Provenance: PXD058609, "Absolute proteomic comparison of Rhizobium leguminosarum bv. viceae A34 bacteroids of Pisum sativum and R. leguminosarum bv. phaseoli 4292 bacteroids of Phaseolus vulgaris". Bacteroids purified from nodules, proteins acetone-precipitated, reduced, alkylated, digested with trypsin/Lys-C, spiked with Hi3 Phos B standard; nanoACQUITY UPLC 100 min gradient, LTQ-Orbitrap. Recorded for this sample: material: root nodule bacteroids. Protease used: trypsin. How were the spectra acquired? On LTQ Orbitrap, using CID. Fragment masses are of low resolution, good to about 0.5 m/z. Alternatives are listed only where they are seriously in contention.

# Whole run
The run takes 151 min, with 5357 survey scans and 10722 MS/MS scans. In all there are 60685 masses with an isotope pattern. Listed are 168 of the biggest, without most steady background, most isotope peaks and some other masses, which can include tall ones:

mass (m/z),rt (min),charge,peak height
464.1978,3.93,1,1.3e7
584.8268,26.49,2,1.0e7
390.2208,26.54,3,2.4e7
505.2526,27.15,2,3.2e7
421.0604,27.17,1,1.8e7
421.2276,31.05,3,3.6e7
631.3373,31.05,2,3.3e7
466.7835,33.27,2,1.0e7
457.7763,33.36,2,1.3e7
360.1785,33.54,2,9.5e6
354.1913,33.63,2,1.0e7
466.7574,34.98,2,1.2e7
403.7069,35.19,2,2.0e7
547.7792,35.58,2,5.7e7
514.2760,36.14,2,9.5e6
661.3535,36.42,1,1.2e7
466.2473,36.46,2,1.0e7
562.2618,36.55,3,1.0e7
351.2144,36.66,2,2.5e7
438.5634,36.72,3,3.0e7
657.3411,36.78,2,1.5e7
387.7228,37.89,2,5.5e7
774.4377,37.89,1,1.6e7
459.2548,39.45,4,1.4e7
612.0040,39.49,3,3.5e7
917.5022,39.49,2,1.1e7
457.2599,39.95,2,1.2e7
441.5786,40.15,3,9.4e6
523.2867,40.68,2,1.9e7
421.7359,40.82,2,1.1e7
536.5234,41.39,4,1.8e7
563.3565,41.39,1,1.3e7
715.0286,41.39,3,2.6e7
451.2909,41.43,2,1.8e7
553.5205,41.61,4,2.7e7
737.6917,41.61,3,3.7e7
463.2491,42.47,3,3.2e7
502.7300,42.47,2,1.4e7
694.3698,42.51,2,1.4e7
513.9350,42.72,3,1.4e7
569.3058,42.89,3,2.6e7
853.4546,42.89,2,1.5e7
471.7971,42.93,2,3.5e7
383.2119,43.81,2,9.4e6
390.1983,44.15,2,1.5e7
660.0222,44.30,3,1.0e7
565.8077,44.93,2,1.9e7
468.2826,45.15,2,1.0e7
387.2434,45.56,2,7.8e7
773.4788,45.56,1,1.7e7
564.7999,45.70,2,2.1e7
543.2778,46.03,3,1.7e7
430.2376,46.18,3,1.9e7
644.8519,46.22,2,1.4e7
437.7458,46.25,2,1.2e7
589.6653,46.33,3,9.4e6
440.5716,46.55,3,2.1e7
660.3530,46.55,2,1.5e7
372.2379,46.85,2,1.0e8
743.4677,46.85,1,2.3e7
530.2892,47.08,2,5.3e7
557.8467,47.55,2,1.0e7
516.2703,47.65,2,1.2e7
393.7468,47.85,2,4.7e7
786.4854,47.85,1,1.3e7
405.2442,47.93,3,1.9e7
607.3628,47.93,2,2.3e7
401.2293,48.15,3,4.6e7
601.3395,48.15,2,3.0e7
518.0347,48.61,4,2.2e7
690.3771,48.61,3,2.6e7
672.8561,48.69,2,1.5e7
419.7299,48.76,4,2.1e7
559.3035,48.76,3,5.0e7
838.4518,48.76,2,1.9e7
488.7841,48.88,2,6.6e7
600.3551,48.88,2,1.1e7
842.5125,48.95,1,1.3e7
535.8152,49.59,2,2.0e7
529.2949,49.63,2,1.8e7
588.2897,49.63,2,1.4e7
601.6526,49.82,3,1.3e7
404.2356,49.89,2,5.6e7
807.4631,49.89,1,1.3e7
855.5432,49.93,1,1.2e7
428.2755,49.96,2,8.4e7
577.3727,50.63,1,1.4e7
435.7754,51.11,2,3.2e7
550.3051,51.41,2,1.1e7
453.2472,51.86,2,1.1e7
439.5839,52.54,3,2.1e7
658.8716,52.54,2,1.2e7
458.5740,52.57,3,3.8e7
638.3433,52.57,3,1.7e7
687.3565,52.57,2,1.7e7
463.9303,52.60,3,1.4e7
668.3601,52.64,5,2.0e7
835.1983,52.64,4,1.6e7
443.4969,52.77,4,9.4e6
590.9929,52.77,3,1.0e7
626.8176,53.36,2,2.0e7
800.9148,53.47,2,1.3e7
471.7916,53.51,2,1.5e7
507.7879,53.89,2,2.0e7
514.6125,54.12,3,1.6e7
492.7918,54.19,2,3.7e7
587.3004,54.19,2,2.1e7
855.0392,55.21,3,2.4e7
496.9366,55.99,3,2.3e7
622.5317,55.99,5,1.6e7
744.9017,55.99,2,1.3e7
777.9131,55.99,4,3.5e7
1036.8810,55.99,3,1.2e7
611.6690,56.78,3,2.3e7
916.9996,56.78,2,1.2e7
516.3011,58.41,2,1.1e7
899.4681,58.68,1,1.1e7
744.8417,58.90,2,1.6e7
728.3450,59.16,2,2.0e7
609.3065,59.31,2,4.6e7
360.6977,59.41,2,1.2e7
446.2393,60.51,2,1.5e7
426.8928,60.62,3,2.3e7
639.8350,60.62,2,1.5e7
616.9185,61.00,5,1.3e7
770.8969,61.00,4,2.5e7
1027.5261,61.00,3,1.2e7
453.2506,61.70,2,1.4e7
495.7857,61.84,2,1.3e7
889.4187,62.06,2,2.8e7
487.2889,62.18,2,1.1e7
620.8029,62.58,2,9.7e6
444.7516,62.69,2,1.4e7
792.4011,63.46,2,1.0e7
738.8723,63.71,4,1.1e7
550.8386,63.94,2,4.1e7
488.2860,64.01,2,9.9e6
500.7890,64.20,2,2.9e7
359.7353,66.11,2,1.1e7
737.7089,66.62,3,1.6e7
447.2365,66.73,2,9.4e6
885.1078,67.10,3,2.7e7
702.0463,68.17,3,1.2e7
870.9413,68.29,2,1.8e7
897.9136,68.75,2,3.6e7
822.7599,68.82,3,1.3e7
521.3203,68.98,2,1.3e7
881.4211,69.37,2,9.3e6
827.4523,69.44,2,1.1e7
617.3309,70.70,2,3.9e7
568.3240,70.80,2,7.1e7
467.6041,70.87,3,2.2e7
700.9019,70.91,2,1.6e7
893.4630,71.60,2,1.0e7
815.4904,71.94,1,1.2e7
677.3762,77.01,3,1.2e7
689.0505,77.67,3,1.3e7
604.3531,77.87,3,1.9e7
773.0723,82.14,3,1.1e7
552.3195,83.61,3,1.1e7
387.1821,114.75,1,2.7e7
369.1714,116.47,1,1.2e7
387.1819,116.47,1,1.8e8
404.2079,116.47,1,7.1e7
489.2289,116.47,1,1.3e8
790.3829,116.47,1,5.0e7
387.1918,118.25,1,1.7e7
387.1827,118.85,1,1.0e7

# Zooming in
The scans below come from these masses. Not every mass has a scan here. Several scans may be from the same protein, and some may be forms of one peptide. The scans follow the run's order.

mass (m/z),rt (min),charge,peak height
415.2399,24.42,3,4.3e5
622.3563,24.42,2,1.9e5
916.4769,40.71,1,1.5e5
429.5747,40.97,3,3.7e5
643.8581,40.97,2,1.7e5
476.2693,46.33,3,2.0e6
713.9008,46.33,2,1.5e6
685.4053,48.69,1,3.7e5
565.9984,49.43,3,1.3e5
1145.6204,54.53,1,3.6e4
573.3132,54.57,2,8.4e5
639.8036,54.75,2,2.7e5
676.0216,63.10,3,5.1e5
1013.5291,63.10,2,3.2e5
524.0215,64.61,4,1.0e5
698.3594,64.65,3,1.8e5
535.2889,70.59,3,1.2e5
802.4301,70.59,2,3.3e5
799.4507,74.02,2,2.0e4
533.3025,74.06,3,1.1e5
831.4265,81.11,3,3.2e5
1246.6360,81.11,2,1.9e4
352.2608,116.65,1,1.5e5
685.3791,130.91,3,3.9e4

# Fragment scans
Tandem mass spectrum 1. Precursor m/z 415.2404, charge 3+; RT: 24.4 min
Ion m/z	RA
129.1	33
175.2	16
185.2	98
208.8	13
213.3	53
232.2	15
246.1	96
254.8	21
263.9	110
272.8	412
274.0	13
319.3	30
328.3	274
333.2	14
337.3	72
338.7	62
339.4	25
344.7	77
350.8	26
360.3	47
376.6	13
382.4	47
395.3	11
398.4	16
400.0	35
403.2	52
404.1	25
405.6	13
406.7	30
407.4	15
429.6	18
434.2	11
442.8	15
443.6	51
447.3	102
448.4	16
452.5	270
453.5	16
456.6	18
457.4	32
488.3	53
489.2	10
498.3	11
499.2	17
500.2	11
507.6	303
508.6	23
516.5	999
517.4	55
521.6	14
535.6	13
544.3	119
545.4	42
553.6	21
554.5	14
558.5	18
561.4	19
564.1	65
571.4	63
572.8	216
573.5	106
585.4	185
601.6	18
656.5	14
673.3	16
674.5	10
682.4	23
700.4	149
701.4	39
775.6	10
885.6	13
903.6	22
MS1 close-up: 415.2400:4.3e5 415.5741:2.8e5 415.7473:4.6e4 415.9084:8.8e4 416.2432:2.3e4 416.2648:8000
Peak labels: y1-H2O at 129.1 | a2 at 185.2 | b2 at 213.3 | y5-H2O++ at 263.9 | y5++ at 272.8 | y6-H2O++ at 328.3 | y6++ at 337.3 | b6++ at 350.8 | y3 at 360.3 | y4 at 447.3 | y4 iso1 at 448.4 | y8++ at 452.5 | y9++ at 516.5 | y5 at 544.3 | y5 iso1 at 545.4 | b5 at 571.4 | y10++ at 572.8 | b6-H2O at 682.4 | b6 at 700.4 | b6 iso1 at 701.4 | y8 at 903.6
Interpretation: VLKTEEPSGRK
Confidence: firm, 99%
From: Electron transfer flavoprotein subunit beta (CUJ84_Chr004322, A0A2K9Z8R2)

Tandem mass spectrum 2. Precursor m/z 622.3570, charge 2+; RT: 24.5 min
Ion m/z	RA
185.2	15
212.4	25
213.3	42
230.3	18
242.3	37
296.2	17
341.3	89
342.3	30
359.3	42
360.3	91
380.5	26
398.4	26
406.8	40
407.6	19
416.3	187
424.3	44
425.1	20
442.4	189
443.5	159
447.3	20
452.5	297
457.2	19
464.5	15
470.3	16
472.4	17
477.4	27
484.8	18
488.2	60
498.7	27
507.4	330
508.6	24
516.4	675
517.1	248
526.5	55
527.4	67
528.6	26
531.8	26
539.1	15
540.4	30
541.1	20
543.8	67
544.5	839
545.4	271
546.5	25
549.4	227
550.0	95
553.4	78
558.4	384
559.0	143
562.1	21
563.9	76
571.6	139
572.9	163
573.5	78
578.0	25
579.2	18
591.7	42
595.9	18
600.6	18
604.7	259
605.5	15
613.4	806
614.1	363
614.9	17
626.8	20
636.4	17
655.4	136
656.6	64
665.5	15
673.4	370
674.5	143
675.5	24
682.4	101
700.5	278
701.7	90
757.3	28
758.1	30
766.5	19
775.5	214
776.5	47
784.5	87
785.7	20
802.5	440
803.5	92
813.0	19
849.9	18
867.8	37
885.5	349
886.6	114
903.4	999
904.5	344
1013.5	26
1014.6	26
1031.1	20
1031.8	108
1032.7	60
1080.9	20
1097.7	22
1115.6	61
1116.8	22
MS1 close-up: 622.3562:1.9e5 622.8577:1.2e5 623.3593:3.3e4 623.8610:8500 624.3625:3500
The same neutral mass as scan 1, at another charge and at about the same time. Shared peaks include that scan's b6, y3, y4, y5, y8, y8++, y9++ and y10++.
Peak labels: b2 at 213.3 | b3 at 341.3 | y3 at 360.3 | b4-H2O at 424.3 | b4 at 442.4 | y4 at 447.3 | y8++ at 452.5 | y9++ at 516.4 | y5-H2O at 526.5 | y5-NH3 at 527.4 | y5 at 544.5 | y5 iso1 at 545.4 | b10++ at 549.4 | b5-H2O at 553.4 | b5 at 571.6 | y10++ at 572.9 | parent-H2O++ at 613.4 | y6-H2O at 655.4 | y6-H2O iso1 at 656.6 | y6 at 673.4 | y6 iso1 at 674.5 | b6-H2O at 682.4 | b6 at 700.5 | b6 iso1 at 701.7 | y7-H2O at 784.5 | y7 at 802.5 | y7 iso1 at 803.5 | y8 at 903.4 | y8 iso1 at 904.5 | y9-NH3 at 1014.6 | y9 at 1031.8 | y9 iso1 at 1032.7 | b10 at 1097.7
Interpretation: VLKTEEPSGRK
Confidence: firm, 99%
From: Electron transfer flavoprotein subunit beta (CUJ84_Chr004322, A0A2K9Z8R2)

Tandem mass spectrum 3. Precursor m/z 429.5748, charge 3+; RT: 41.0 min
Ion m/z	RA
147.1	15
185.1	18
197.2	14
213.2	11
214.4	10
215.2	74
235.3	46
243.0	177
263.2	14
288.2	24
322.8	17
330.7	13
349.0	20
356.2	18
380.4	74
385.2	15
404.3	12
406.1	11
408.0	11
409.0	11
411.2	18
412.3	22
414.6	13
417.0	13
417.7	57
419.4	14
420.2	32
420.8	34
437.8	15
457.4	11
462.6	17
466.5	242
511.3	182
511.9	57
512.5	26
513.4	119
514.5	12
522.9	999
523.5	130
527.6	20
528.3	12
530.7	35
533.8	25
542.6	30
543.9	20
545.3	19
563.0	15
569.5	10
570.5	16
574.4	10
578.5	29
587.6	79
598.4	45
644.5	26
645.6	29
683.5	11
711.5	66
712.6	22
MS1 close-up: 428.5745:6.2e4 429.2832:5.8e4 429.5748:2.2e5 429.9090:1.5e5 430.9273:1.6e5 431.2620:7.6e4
Peak labels: a2 at 215.2 | b2 at 243.0 | y7++ at 380.4 | y9++ at 466.5 | b5-NH3 at 511.3 | y10++ at 522.9 | y11++ at 587.6
Interpretation: IEIGDGKAQVTR
Confidence: good, 85%
From: Electron transfer flavoprotein subunit beta (CUJ84_Chr004322, A0A2K9Z8R2)

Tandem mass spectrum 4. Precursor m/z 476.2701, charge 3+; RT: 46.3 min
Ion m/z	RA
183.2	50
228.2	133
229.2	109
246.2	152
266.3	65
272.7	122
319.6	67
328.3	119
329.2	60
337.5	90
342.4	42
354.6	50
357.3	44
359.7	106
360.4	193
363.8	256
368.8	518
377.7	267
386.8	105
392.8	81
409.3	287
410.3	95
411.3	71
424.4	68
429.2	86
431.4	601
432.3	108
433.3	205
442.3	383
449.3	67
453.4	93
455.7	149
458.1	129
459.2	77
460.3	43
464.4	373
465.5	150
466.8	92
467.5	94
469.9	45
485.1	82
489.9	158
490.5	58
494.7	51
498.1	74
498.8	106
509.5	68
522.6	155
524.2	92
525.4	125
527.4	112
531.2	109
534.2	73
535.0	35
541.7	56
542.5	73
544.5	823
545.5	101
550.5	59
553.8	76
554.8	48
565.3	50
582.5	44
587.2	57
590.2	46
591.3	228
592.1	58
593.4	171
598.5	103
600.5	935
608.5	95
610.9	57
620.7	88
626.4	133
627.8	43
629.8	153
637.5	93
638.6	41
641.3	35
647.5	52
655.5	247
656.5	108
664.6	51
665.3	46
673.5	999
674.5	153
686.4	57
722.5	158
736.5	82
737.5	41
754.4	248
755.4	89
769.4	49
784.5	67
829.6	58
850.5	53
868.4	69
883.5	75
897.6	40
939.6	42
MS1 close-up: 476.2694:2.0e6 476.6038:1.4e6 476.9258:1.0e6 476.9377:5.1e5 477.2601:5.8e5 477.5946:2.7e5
Peak labels: b2 at 228.2 | y2 at 246.2 | y5++ at 272.7 | b7++ at 328.3 | y6++ at 337.5 | y3 at 360.4 | b8-H2O++ at 368.8 | y7++ at 386.8 | y4 at 431.4 | y4 iso1 at 432.3 | b9-H2O++ at 433.3 | b9++ at 442.3 | b10-H2O++ at 489.9 | b10++ at 498.8 | b11-H2O++ at 525.4 | y5-NH3 at 527.4 | y5 at 544.5 | y5 iso1 at 545.5 | b6 at 598.5 | y12++ at 600.5 | y13++ at 664.6 | y6 at 673.5 | y6 iso1 at 674.5 | b8-H2O at 736.5 | y8 at 829.6 | b9 at 883.5
Interpretation: VKPDGTGVELANVK
Confidence: firm, 99%
From: Electron transfer flavoprotein subunit beta (CUJ84_Chr004322, A0A2K9Z8R2)

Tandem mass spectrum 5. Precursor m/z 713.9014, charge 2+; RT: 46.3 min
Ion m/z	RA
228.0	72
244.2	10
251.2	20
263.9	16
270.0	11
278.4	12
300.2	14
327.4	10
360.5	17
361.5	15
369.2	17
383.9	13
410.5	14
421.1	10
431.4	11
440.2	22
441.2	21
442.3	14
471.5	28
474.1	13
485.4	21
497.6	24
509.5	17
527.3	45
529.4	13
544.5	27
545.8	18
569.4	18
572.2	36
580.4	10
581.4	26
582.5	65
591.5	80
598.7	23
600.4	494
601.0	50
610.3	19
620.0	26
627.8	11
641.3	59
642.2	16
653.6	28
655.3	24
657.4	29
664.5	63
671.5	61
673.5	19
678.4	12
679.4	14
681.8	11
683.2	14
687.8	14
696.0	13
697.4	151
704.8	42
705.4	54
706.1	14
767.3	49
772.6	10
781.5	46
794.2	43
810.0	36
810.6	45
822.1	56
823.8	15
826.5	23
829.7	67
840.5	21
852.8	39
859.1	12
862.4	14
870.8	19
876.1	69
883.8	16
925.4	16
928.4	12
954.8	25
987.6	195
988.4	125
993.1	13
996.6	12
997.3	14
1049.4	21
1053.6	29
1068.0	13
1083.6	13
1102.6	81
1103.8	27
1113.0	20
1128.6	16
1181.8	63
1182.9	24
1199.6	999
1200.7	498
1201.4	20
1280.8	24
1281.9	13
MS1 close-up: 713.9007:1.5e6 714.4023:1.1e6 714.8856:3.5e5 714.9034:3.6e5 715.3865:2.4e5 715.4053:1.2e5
Same neutral mass as scan 4, at another charge and at about the same time. The peaks in common include that scan's y5, y8, y12++ and y13++.
Peak labels: b4 at 440.2 | y5-NH3 at 527.3 | y5 at 544.5 | b6-NH3 at 581.4 | y12++ at 600.4 | y13++ at 664.5 | y8 at 829.7 | y10 at 987.6 | y10 iso1 at 988.4 | y11 at 1102.6 | y11 iso1 at 1103.8 | y12 at 1199.6 | y12 iso1 at 1200.7 | b13 at 1280.8 | b13 iso1 at 1281.9
Interpretation: VKPDGTGVELANVK
Confidence: firm, 99%
From: Electron transfer flavoprotein subunit beta (CUJ84_Chr004322, A0A2K9Z8R2)

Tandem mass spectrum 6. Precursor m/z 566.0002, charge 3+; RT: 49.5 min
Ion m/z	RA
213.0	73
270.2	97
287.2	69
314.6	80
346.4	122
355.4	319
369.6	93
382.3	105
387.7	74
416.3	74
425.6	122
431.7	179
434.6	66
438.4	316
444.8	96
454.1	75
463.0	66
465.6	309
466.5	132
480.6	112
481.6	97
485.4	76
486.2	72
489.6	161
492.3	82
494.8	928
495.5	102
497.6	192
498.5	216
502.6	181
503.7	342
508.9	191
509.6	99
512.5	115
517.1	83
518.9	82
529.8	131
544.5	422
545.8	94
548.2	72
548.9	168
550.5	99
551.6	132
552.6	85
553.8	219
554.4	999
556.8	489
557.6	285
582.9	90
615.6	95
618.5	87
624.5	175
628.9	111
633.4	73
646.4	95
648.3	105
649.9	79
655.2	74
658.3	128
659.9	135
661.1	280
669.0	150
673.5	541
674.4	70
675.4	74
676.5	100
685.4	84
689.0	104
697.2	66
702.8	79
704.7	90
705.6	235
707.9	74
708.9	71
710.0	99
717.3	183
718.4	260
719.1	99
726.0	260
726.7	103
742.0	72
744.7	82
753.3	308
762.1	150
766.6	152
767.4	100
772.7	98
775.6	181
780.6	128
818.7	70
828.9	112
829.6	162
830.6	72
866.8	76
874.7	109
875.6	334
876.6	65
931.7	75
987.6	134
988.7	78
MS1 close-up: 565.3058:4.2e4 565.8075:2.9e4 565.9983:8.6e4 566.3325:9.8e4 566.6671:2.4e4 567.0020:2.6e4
Compared with scan 4, this peptide measures about 269.19 Da heavier. Shared peaks include scan 4's y5, y6 and y8. Shifted by that mass, divided by the ion's charge: scan 4's b2 to 497.6 (b4 here), b7++ to 463.0 (b9++ here), b10++ to 633.4 (b12++ here).
Peak labels: b6++ at 355.4 | b8++ at 434.6 | b9++ at 463.0 | b4 at 497.6 | b10-H2O++ at 503.7 | b10++ at 512.5 | y5 at 544.5 | b12++ at 633.4 | b13++ at 669.0 | y6 at 673.5 | y6 iso1 at 674.4 | b14++ at 726.0 | b7 at 766.6 | y7 at 772.7 | b15++ at 775.6 | y8 at 829.6 | y8 iso1 at 830.6 | y10 at 987.6 | y10 iso1 at 988.7
Interpretation: IRVKPDGTGVELANVK
Confidence: firm, 99%
From: Electron transfer flavoprotein subunit beta (CUJ84_Chr004322, A0A2K9Z8R2)

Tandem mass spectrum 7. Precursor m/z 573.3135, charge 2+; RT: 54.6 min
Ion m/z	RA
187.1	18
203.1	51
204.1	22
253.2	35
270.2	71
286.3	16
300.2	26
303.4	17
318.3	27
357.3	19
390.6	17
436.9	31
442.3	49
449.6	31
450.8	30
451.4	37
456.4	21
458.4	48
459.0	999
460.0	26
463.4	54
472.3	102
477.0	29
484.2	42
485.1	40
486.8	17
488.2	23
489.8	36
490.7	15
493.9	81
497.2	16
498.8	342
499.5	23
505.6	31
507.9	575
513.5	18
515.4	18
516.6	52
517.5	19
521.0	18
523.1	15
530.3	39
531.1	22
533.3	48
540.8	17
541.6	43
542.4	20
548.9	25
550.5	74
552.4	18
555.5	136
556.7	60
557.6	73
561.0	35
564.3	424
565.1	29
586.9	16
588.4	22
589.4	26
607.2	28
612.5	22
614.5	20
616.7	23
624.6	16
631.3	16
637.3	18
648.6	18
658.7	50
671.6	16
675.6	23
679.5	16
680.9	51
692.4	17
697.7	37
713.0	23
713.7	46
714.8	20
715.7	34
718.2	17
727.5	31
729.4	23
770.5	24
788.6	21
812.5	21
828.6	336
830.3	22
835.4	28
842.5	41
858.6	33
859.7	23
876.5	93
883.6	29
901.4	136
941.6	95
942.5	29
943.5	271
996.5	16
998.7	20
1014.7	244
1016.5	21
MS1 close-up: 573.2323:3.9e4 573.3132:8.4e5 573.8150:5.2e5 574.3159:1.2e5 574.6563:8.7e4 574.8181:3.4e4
Peak labels: y2 at 203.1 | b2-NH3 at 253.2 | y3 at 318.3 | b9++ at 472.3 | b10++ or y10-H2O++ at 507.9 | parent-H2O++ at 564.3 | y6 at 589.4 | b8 at 828.6 | y9-H2O at 858.6 | y9-H2O iso1 at 859.7 | y9 at 876.5 | b9 at 943.5 | b10 at 1014.7
Interpretation: IRTGETGIDAI
Confidence: firm, 99%
From: Nitrogen regulatory protein P-II (HB770_12320, A0A2L1CYK8)

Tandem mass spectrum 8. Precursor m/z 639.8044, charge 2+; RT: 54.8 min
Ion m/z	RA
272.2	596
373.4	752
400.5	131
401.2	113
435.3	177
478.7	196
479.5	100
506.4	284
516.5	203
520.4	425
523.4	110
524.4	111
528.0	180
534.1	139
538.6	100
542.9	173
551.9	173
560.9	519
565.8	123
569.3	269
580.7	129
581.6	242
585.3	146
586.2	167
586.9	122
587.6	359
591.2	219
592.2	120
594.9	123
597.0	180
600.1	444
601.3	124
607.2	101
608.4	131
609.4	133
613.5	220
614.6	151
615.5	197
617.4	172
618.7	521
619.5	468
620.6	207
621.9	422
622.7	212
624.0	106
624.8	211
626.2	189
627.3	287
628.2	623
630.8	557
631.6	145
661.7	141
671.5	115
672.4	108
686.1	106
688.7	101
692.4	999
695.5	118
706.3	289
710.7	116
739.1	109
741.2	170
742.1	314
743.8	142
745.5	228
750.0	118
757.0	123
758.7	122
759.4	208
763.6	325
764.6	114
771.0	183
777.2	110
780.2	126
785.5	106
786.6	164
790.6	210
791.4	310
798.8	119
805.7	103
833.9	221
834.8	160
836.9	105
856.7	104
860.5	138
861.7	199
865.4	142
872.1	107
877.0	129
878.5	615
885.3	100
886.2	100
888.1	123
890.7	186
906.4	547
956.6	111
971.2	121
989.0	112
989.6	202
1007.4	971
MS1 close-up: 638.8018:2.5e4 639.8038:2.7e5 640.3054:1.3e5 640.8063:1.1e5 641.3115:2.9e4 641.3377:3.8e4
Peak labels: y2 or b3 at 272.2 | y3 at 373.4 | y4 at 520.4 | y10++ at 560.9 | b6-H2O at 569.3 | b6 or y11-H2O++ at 587.6 | parent-H2O++ at 630.8 | y6 at 692.4 | b8 at 759.4 | y7 at 763.6 | y7 iso1 at 764.6 | y8 at 878.5 | b9 at 906.4 | y9 at 1007.4
Interpretation: SALEDAGDFTPR
Confidence: firm, 99%
From: Phosphoribosyl-AMP cyclohydrolase (hisI, B5ZQK7)

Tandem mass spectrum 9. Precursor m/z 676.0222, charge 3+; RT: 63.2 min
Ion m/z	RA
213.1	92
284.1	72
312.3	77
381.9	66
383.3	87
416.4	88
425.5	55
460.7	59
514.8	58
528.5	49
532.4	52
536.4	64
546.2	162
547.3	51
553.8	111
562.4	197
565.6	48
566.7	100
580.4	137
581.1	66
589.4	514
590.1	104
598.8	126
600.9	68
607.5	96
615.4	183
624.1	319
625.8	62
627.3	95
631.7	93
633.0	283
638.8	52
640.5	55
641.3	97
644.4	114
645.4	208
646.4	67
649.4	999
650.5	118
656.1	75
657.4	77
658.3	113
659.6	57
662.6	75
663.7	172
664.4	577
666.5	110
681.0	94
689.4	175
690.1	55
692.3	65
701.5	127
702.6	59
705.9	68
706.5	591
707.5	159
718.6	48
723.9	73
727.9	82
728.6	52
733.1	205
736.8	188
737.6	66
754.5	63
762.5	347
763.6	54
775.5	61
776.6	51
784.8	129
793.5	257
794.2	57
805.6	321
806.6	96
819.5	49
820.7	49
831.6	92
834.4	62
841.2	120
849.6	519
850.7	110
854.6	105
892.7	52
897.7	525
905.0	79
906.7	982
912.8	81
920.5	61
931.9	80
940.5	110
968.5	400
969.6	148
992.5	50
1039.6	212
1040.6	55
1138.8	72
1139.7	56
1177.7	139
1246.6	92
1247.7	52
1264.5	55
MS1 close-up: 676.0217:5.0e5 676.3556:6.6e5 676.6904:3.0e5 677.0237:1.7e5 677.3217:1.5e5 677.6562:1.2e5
Peak labels: y7++ at 381.9 | b10++ at 553.8 | y5 at 562.4 | b11-H2O++ at 580.4 | b11++ at 589.4 | b6-H2O at 607.5 | b12-H2O++ at 624.1 | b12++ at 633.0 | y6 at 649.4 | y6 iso1 at 650.5 | b13++ at 689.4 | y13++ at 701.5 | y14-H2O++ at 727.9 | b14++ at 733.1 | y14++ at 736.8 | y7 at 762.5 | y7 iso1 at 763.6 | y15++ at 793.5 | y16-H2O++ at 841.2 | y8 at 849.6 | y8 iso1 at 850.7 | b16++ at 854.6 | y17-H2O++ at 897.7 | b17++ at 905.0 | y17++ at 906.7 | y9 at 920.5 | b18++ at 940.5 | b9 at 992.5 | b11 at 1177.7
Interpretation: TILLLADHDNASLSDQTAK
Confidence: firm, 99%
From: Electron transfer flavoprotein subunit beta (CUJ84_Chr004322, A0A2K9Z8R2)

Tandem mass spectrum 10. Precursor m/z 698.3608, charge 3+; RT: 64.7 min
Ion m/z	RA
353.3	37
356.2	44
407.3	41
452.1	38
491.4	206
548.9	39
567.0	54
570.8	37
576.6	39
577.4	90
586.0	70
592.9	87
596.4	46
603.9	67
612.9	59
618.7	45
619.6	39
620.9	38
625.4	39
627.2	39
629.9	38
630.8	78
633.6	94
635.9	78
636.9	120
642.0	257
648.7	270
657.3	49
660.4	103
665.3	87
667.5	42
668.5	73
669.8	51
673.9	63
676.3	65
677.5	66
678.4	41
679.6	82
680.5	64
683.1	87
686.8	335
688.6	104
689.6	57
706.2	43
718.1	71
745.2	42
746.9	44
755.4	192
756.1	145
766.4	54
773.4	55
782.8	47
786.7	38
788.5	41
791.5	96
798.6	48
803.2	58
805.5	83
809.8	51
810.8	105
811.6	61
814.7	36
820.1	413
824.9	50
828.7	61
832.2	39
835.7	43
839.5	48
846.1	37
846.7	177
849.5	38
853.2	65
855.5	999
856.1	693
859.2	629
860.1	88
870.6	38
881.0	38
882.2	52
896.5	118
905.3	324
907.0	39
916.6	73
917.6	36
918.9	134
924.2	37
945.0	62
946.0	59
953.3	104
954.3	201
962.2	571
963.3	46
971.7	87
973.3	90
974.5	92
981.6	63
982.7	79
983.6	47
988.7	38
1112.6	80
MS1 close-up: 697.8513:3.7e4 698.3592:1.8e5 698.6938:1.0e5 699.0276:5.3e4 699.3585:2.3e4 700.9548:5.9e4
Peak labels: y3 at 407.3 | y8++ at 491.4 | y5 at 577.4 | y17+++ at 642.0 | y11++ at 648.7 | b7-H2O at 665.3 | y18+++ at 679.6 | y13++ at 755.4 | y14++ at 820.1 | y15++ at 855.5 | y16++ at 905.3 | y17++ at 962.2 | y8 at 981.6 | b11 at 1112.6
Interpretation: GLNVAEVDKADFEKAVMEK
Confidence: firm, 99%
From: Bacterial extracellular solute-binding protein, 7 family protein (DLJ82_5840, A0A2Z4YQA5)

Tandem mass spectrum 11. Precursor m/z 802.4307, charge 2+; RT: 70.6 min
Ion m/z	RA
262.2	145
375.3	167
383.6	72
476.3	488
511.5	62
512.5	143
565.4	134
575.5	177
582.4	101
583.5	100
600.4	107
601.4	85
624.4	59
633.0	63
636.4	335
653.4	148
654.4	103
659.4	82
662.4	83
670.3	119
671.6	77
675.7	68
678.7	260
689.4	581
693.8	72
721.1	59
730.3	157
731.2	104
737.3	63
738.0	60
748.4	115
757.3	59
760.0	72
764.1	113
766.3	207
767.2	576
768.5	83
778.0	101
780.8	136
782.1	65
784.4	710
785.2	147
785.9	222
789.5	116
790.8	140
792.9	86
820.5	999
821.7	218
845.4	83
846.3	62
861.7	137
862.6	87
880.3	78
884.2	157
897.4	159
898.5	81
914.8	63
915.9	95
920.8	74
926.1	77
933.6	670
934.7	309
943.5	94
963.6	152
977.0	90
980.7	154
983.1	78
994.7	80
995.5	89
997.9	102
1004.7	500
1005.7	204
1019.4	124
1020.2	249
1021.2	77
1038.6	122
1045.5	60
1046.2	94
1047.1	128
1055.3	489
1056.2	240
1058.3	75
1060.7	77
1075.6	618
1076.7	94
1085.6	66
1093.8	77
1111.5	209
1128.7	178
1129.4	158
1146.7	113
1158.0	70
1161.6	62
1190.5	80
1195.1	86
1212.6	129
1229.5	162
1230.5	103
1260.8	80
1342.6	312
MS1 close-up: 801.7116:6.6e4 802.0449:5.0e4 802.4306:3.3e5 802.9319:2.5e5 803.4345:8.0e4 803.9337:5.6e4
Peak labels: y2 at 262.2 | y3 at 375.3 | y4 at 476.3 | b5-H2O at 511.5 | y5 at 575.5 | b6-H2O at 582.4 | b6 at 600.4 | b7-H2O at 653.4 | y6 at 689.4 | b8 at 784.4 | b8 iso1 at 785.2 | y7 at 820.5 | y7 iso1 at 821.7 | b9-H2O at 897.4 | y8 at 933.6 | y8 iso1 at 934.7 | y9 at 1004.7 | y9 iso1 at 1005.7 | y10 at 1075.6 | y10 iso1 at 1076.7 | b11 or y11-H2O at 1128.7 | y11 at 1146.7 | b12-NH3 at 1212.6 | b12 at 1229.5 | b12 iso1 at 1230.5 | y12 at 1260.8 | b13 at 1342.6
Interpretation: LTENAAAIMNVTLSR
Confidence: firm, 99%
From: Iron-sulfur cluster assembly protein (GGE66_006467, A0A7W9ZZ19)

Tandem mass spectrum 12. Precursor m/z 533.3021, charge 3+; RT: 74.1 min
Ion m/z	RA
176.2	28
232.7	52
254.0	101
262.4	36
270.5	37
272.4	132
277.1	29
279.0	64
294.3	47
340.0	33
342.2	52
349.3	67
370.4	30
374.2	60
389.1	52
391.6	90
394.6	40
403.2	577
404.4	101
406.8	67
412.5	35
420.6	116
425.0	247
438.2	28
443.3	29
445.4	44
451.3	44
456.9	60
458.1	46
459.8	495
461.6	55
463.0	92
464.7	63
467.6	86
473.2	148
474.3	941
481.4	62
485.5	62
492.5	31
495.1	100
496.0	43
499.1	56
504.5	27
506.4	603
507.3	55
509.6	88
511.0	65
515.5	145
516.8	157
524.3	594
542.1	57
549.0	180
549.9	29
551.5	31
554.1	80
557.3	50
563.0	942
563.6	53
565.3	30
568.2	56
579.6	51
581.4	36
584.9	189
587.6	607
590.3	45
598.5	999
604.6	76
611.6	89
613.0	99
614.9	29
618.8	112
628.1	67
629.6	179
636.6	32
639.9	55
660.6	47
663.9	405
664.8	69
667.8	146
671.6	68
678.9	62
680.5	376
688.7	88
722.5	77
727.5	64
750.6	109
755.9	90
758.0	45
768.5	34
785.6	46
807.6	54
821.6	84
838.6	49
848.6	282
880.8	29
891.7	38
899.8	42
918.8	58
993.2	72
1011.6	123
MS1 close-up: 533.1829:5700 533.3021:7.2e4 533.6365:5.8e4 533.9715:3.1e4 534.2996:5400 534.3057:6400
Peak labels: y2 at 272.4 | y3 at 403.2 | y3 iso1 at 404.4 | b8++ at 425.0 | y8++ at 459.8 | y4 at 474.3 | b9++ at 506.4 | y9++ at 509.6 | b10-H2O++ at 554.1 | b10++ at 563.0 | b5 at 581.4 | y5 at 587.6 | b11++ at 598.5 | b12++ at 663.9 | b6 at 680.5 | y6 at 750.6 | y7 at 821.6 | b8 at 848.6 | b9 at 1011.6
Interpretation: IRVPDVPAYLAMPR
Confidence: firm, 99%
From: Bacterial extracellular solute-binding protein, 7 family protein (DLJ82_5840, A0A2Z4YQA5)

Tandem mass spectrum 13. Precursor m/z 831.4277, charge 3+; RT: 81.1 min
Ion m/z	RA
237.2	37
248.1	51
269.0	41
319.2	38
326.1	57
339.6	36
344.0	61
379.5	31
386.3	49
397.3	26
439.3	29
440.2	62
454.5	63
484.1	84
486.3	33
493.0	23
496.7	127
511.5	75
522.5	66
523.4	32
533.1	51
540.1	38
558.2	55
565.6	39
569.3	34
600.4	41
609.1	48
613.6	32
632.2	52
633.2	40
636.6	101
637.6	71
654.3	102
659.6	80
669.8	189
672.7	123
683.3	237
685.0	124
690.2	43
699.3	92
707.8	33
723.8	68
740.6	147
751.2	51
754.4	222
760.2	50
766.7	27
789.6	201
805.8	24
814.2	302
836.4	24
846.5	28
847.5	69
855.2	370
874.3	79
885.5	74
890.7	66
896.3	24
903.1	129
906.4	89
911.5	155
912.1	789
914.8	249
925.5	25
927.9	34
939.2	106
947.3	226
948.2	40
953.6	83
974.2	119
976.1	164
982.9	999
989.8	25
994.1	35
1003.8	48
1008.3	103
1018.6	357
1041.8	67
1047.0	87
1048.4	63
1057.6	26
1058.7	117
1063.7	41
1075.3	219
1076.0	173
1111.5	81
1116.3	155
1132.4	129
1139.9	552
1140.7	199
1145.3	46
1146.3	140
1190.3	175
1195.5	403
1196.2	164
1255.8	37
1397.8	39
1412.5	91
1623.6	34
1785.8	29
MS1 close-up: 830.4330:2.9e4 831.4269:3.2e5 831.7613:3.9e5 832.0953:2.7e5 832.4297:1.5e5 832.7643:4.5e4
Peak labels: b3-H2O at 326.1 | b4-H2O at 440.2 | b6 at 600.4 | y11++ at 632.2 | b7-NH3 at 654.3 | y12++ at 683.3 | y14++ at 789.6 | y7 at 836.4 | y15++ at 855.2 | y16++ at 911.5 | y17++ at 947.3 | y18++ at 982.9 | b20++ at 1057.6 | y20++ at 1075.3 | y21++ at 1139.9 | y22++ at 1190.3 | b17 at 1785.8
Interpretation: LTENAAAIMNVTLSRAEQAEGFR
Confidence: firm, 99%
From: Iron-sulfur cluster assembly protein (GGE66_006467, A0A7W9ZZ19)

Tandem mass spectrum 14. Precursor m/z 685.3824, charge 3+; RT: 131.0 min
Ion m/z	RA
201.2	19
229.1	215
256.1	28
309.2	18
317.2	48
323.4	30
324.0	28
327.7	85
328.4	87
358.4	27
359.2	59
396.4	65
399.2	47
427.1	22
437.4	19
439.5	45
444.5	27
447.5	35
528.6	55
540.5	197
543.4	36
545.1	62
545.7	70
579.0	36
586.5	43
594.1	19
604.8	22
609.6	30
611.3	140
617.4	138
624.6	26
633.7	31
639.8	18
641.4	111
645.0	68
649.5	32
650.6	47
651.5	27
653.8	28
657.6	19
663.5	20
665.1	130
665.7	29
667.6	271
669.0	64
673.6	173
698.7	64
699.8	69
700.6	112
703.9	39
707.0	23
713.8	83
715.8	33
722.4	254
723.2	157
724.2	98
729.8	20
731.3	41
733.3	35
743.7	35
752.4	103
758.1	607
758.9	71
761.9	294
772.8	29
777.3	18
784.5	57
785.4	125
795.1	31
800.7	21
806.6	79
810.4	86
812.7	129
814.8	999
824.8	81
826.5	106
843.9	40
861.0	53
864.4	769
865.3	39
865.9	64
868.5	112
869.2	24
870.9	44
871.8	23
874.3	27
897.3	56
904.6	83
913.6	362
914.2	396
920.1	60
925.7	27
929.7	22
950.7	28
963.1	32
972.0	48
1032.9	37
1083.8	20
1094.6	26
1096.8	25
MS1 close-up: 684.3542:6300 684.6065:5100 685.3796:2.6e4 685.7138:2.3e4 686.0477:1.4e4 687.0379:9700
Peak labels: b2 at 229.1 | b3 at 328.4 | b5 at 540.5 | y12++ at 665.1 | y13-H2O++ at 713.8 | y13++ at 722.4 | y14++ at 758.1 | y15++ or y7 at 814.8 | y16++ at 864.4 | y17-H2O++ at 904.6 | y17++ at 913.6
Interpretation: VEVVLADENAEAVIDAIRK
Confidence: fair, 80%
From: Nitrogen regulatory protein P-II (HB770_12320, A0A2L1CYK8), if the peptide is right

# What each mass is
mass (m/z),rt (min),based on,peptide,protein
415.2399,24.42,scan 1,VLKTEEPSGRK,Electron transfer flavoprotein subunit beta (A0A2K9Z8R2)
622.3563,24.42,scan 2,VLKTEEPSGRK,Electron transfer flavoprotein subunit beta (A0A2K9Z8R2)
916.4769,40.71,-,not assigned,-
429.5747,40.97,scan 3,IEIGDGKAQVTR,Electron transfer flavoprotein subunit beta (A0A2K9Z8R2)
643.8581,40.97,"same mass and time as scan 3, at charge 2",IEIGDGKAQVTR,Electron transfer flavoprotein subunit beta (A0A2K9Z8R2)
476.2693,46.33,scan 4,VKPDGTGVELANVK,Electron transfer flavoprotein subunit beta (A0A2K9Z8R2)
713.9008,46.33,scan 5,VKPDGTGVELANVK,Electron transfer flavoprotein subunit beta (A0A2K9Z8R2)
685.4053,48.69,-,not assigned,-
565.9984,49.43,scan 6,IRVKPDGTGVELANVK,Electron transfer flavoprotein subunit beta (A0A2K9Z8R2)
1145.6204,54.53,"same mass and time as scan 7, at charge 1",IRTGETGIDAI,Nitrogen regulatory protein P-II (A0A2L1CYK8)
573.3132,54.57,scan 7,IRTGETGIDAI,Nitrogen regulatory protein P-II (A0A2L1CYK8)
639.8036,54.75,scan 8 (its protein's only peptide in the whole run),SALEDAGDFTPR,hisI (rests on one peptide)
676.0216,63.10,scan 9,TILLLADHDNASLSDQTAK,Electron transfer flavoprotein subunit beta (A0A2K9Z8R2)
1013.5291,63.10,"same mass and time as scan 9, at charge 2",TILLLADHDNASLSDQTAK,Electron transfer flavoprotein subunit beta (A0A2K9Z8R2)
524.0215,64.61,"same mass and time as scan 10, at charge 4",GLNVAEVDKADFEKAVMEK,"Bacterial extracellular solute-binding protein, 7 family protein (A0A2Z4YQA5)"
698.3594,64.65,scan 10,GLNVAEVDKADFEKAVMEK,"Bacterial extracellular solute-binding protein, 7 family protein (A0A2Z4YQA5)"
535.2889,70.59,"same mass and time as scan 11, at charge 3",LTENAAAIMNVTLSR,Iron-sulfur cluster assembly protein (A0A7W9ZZ19)
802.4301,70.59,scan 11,LTENAAAIMNVTLSR,Iron-sulfur cluster assembly protein (A0A7W9ZZ19)
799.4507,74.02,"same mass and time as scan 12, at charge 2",IRVPDVPAYLAMPR,"Bacterial extracellular solute-binding protein, 7 family protein (A0A2Z4YQA5)"
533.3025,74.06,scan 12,IRVPDVPAYLAMPR,"Bacterial extracellular solute-binding protein, 7 family protein (A0A2Z4YQA5)"
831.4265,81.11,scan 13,LTENAAAIMNVTLSRAEQAEGFR,Iron-sulfur cluster assembly protein (A0A7W9ZZ19)
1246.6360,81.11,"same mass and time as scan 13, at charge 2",LTENAAAIMNVTLSRAEQAEGFR,Iron-sulfur cluster assembly protein (A0A7W9ZZ19)
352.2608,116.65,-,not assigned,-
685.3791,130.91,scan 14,VEVVLADENAEAVIDAIRK (uncertain),"Nitrogen regulatory protein P-II (A0A2L1CYK8), if the peptide is right"

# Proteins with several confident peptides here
- Scans 1, 2, 3, 4, 5, 6 and 9: 5 peptides of Electron transfer flavoprotein subunit beta (CUJ84_Chr004322, A0A2K9Z8R2). These scans cover residues 17-32, 146-157, 217-227 and 260-278 of its 401 residues.
- Scans 10 and 12: 2 peptides of Bacterial extracellular solute-binding protein, 7 family protein (DLJ82_5840, A0A2Z4YQA5). These scans cover residues 168-181 and 286-304 of its 324 residues.
- Scans 11 and 13: 2 peptides of Iron-sulfur cluster assembly protein (GGE66_006467, A0A7W9ZZ19). These scans cover residues 4-26 of its 105 residues.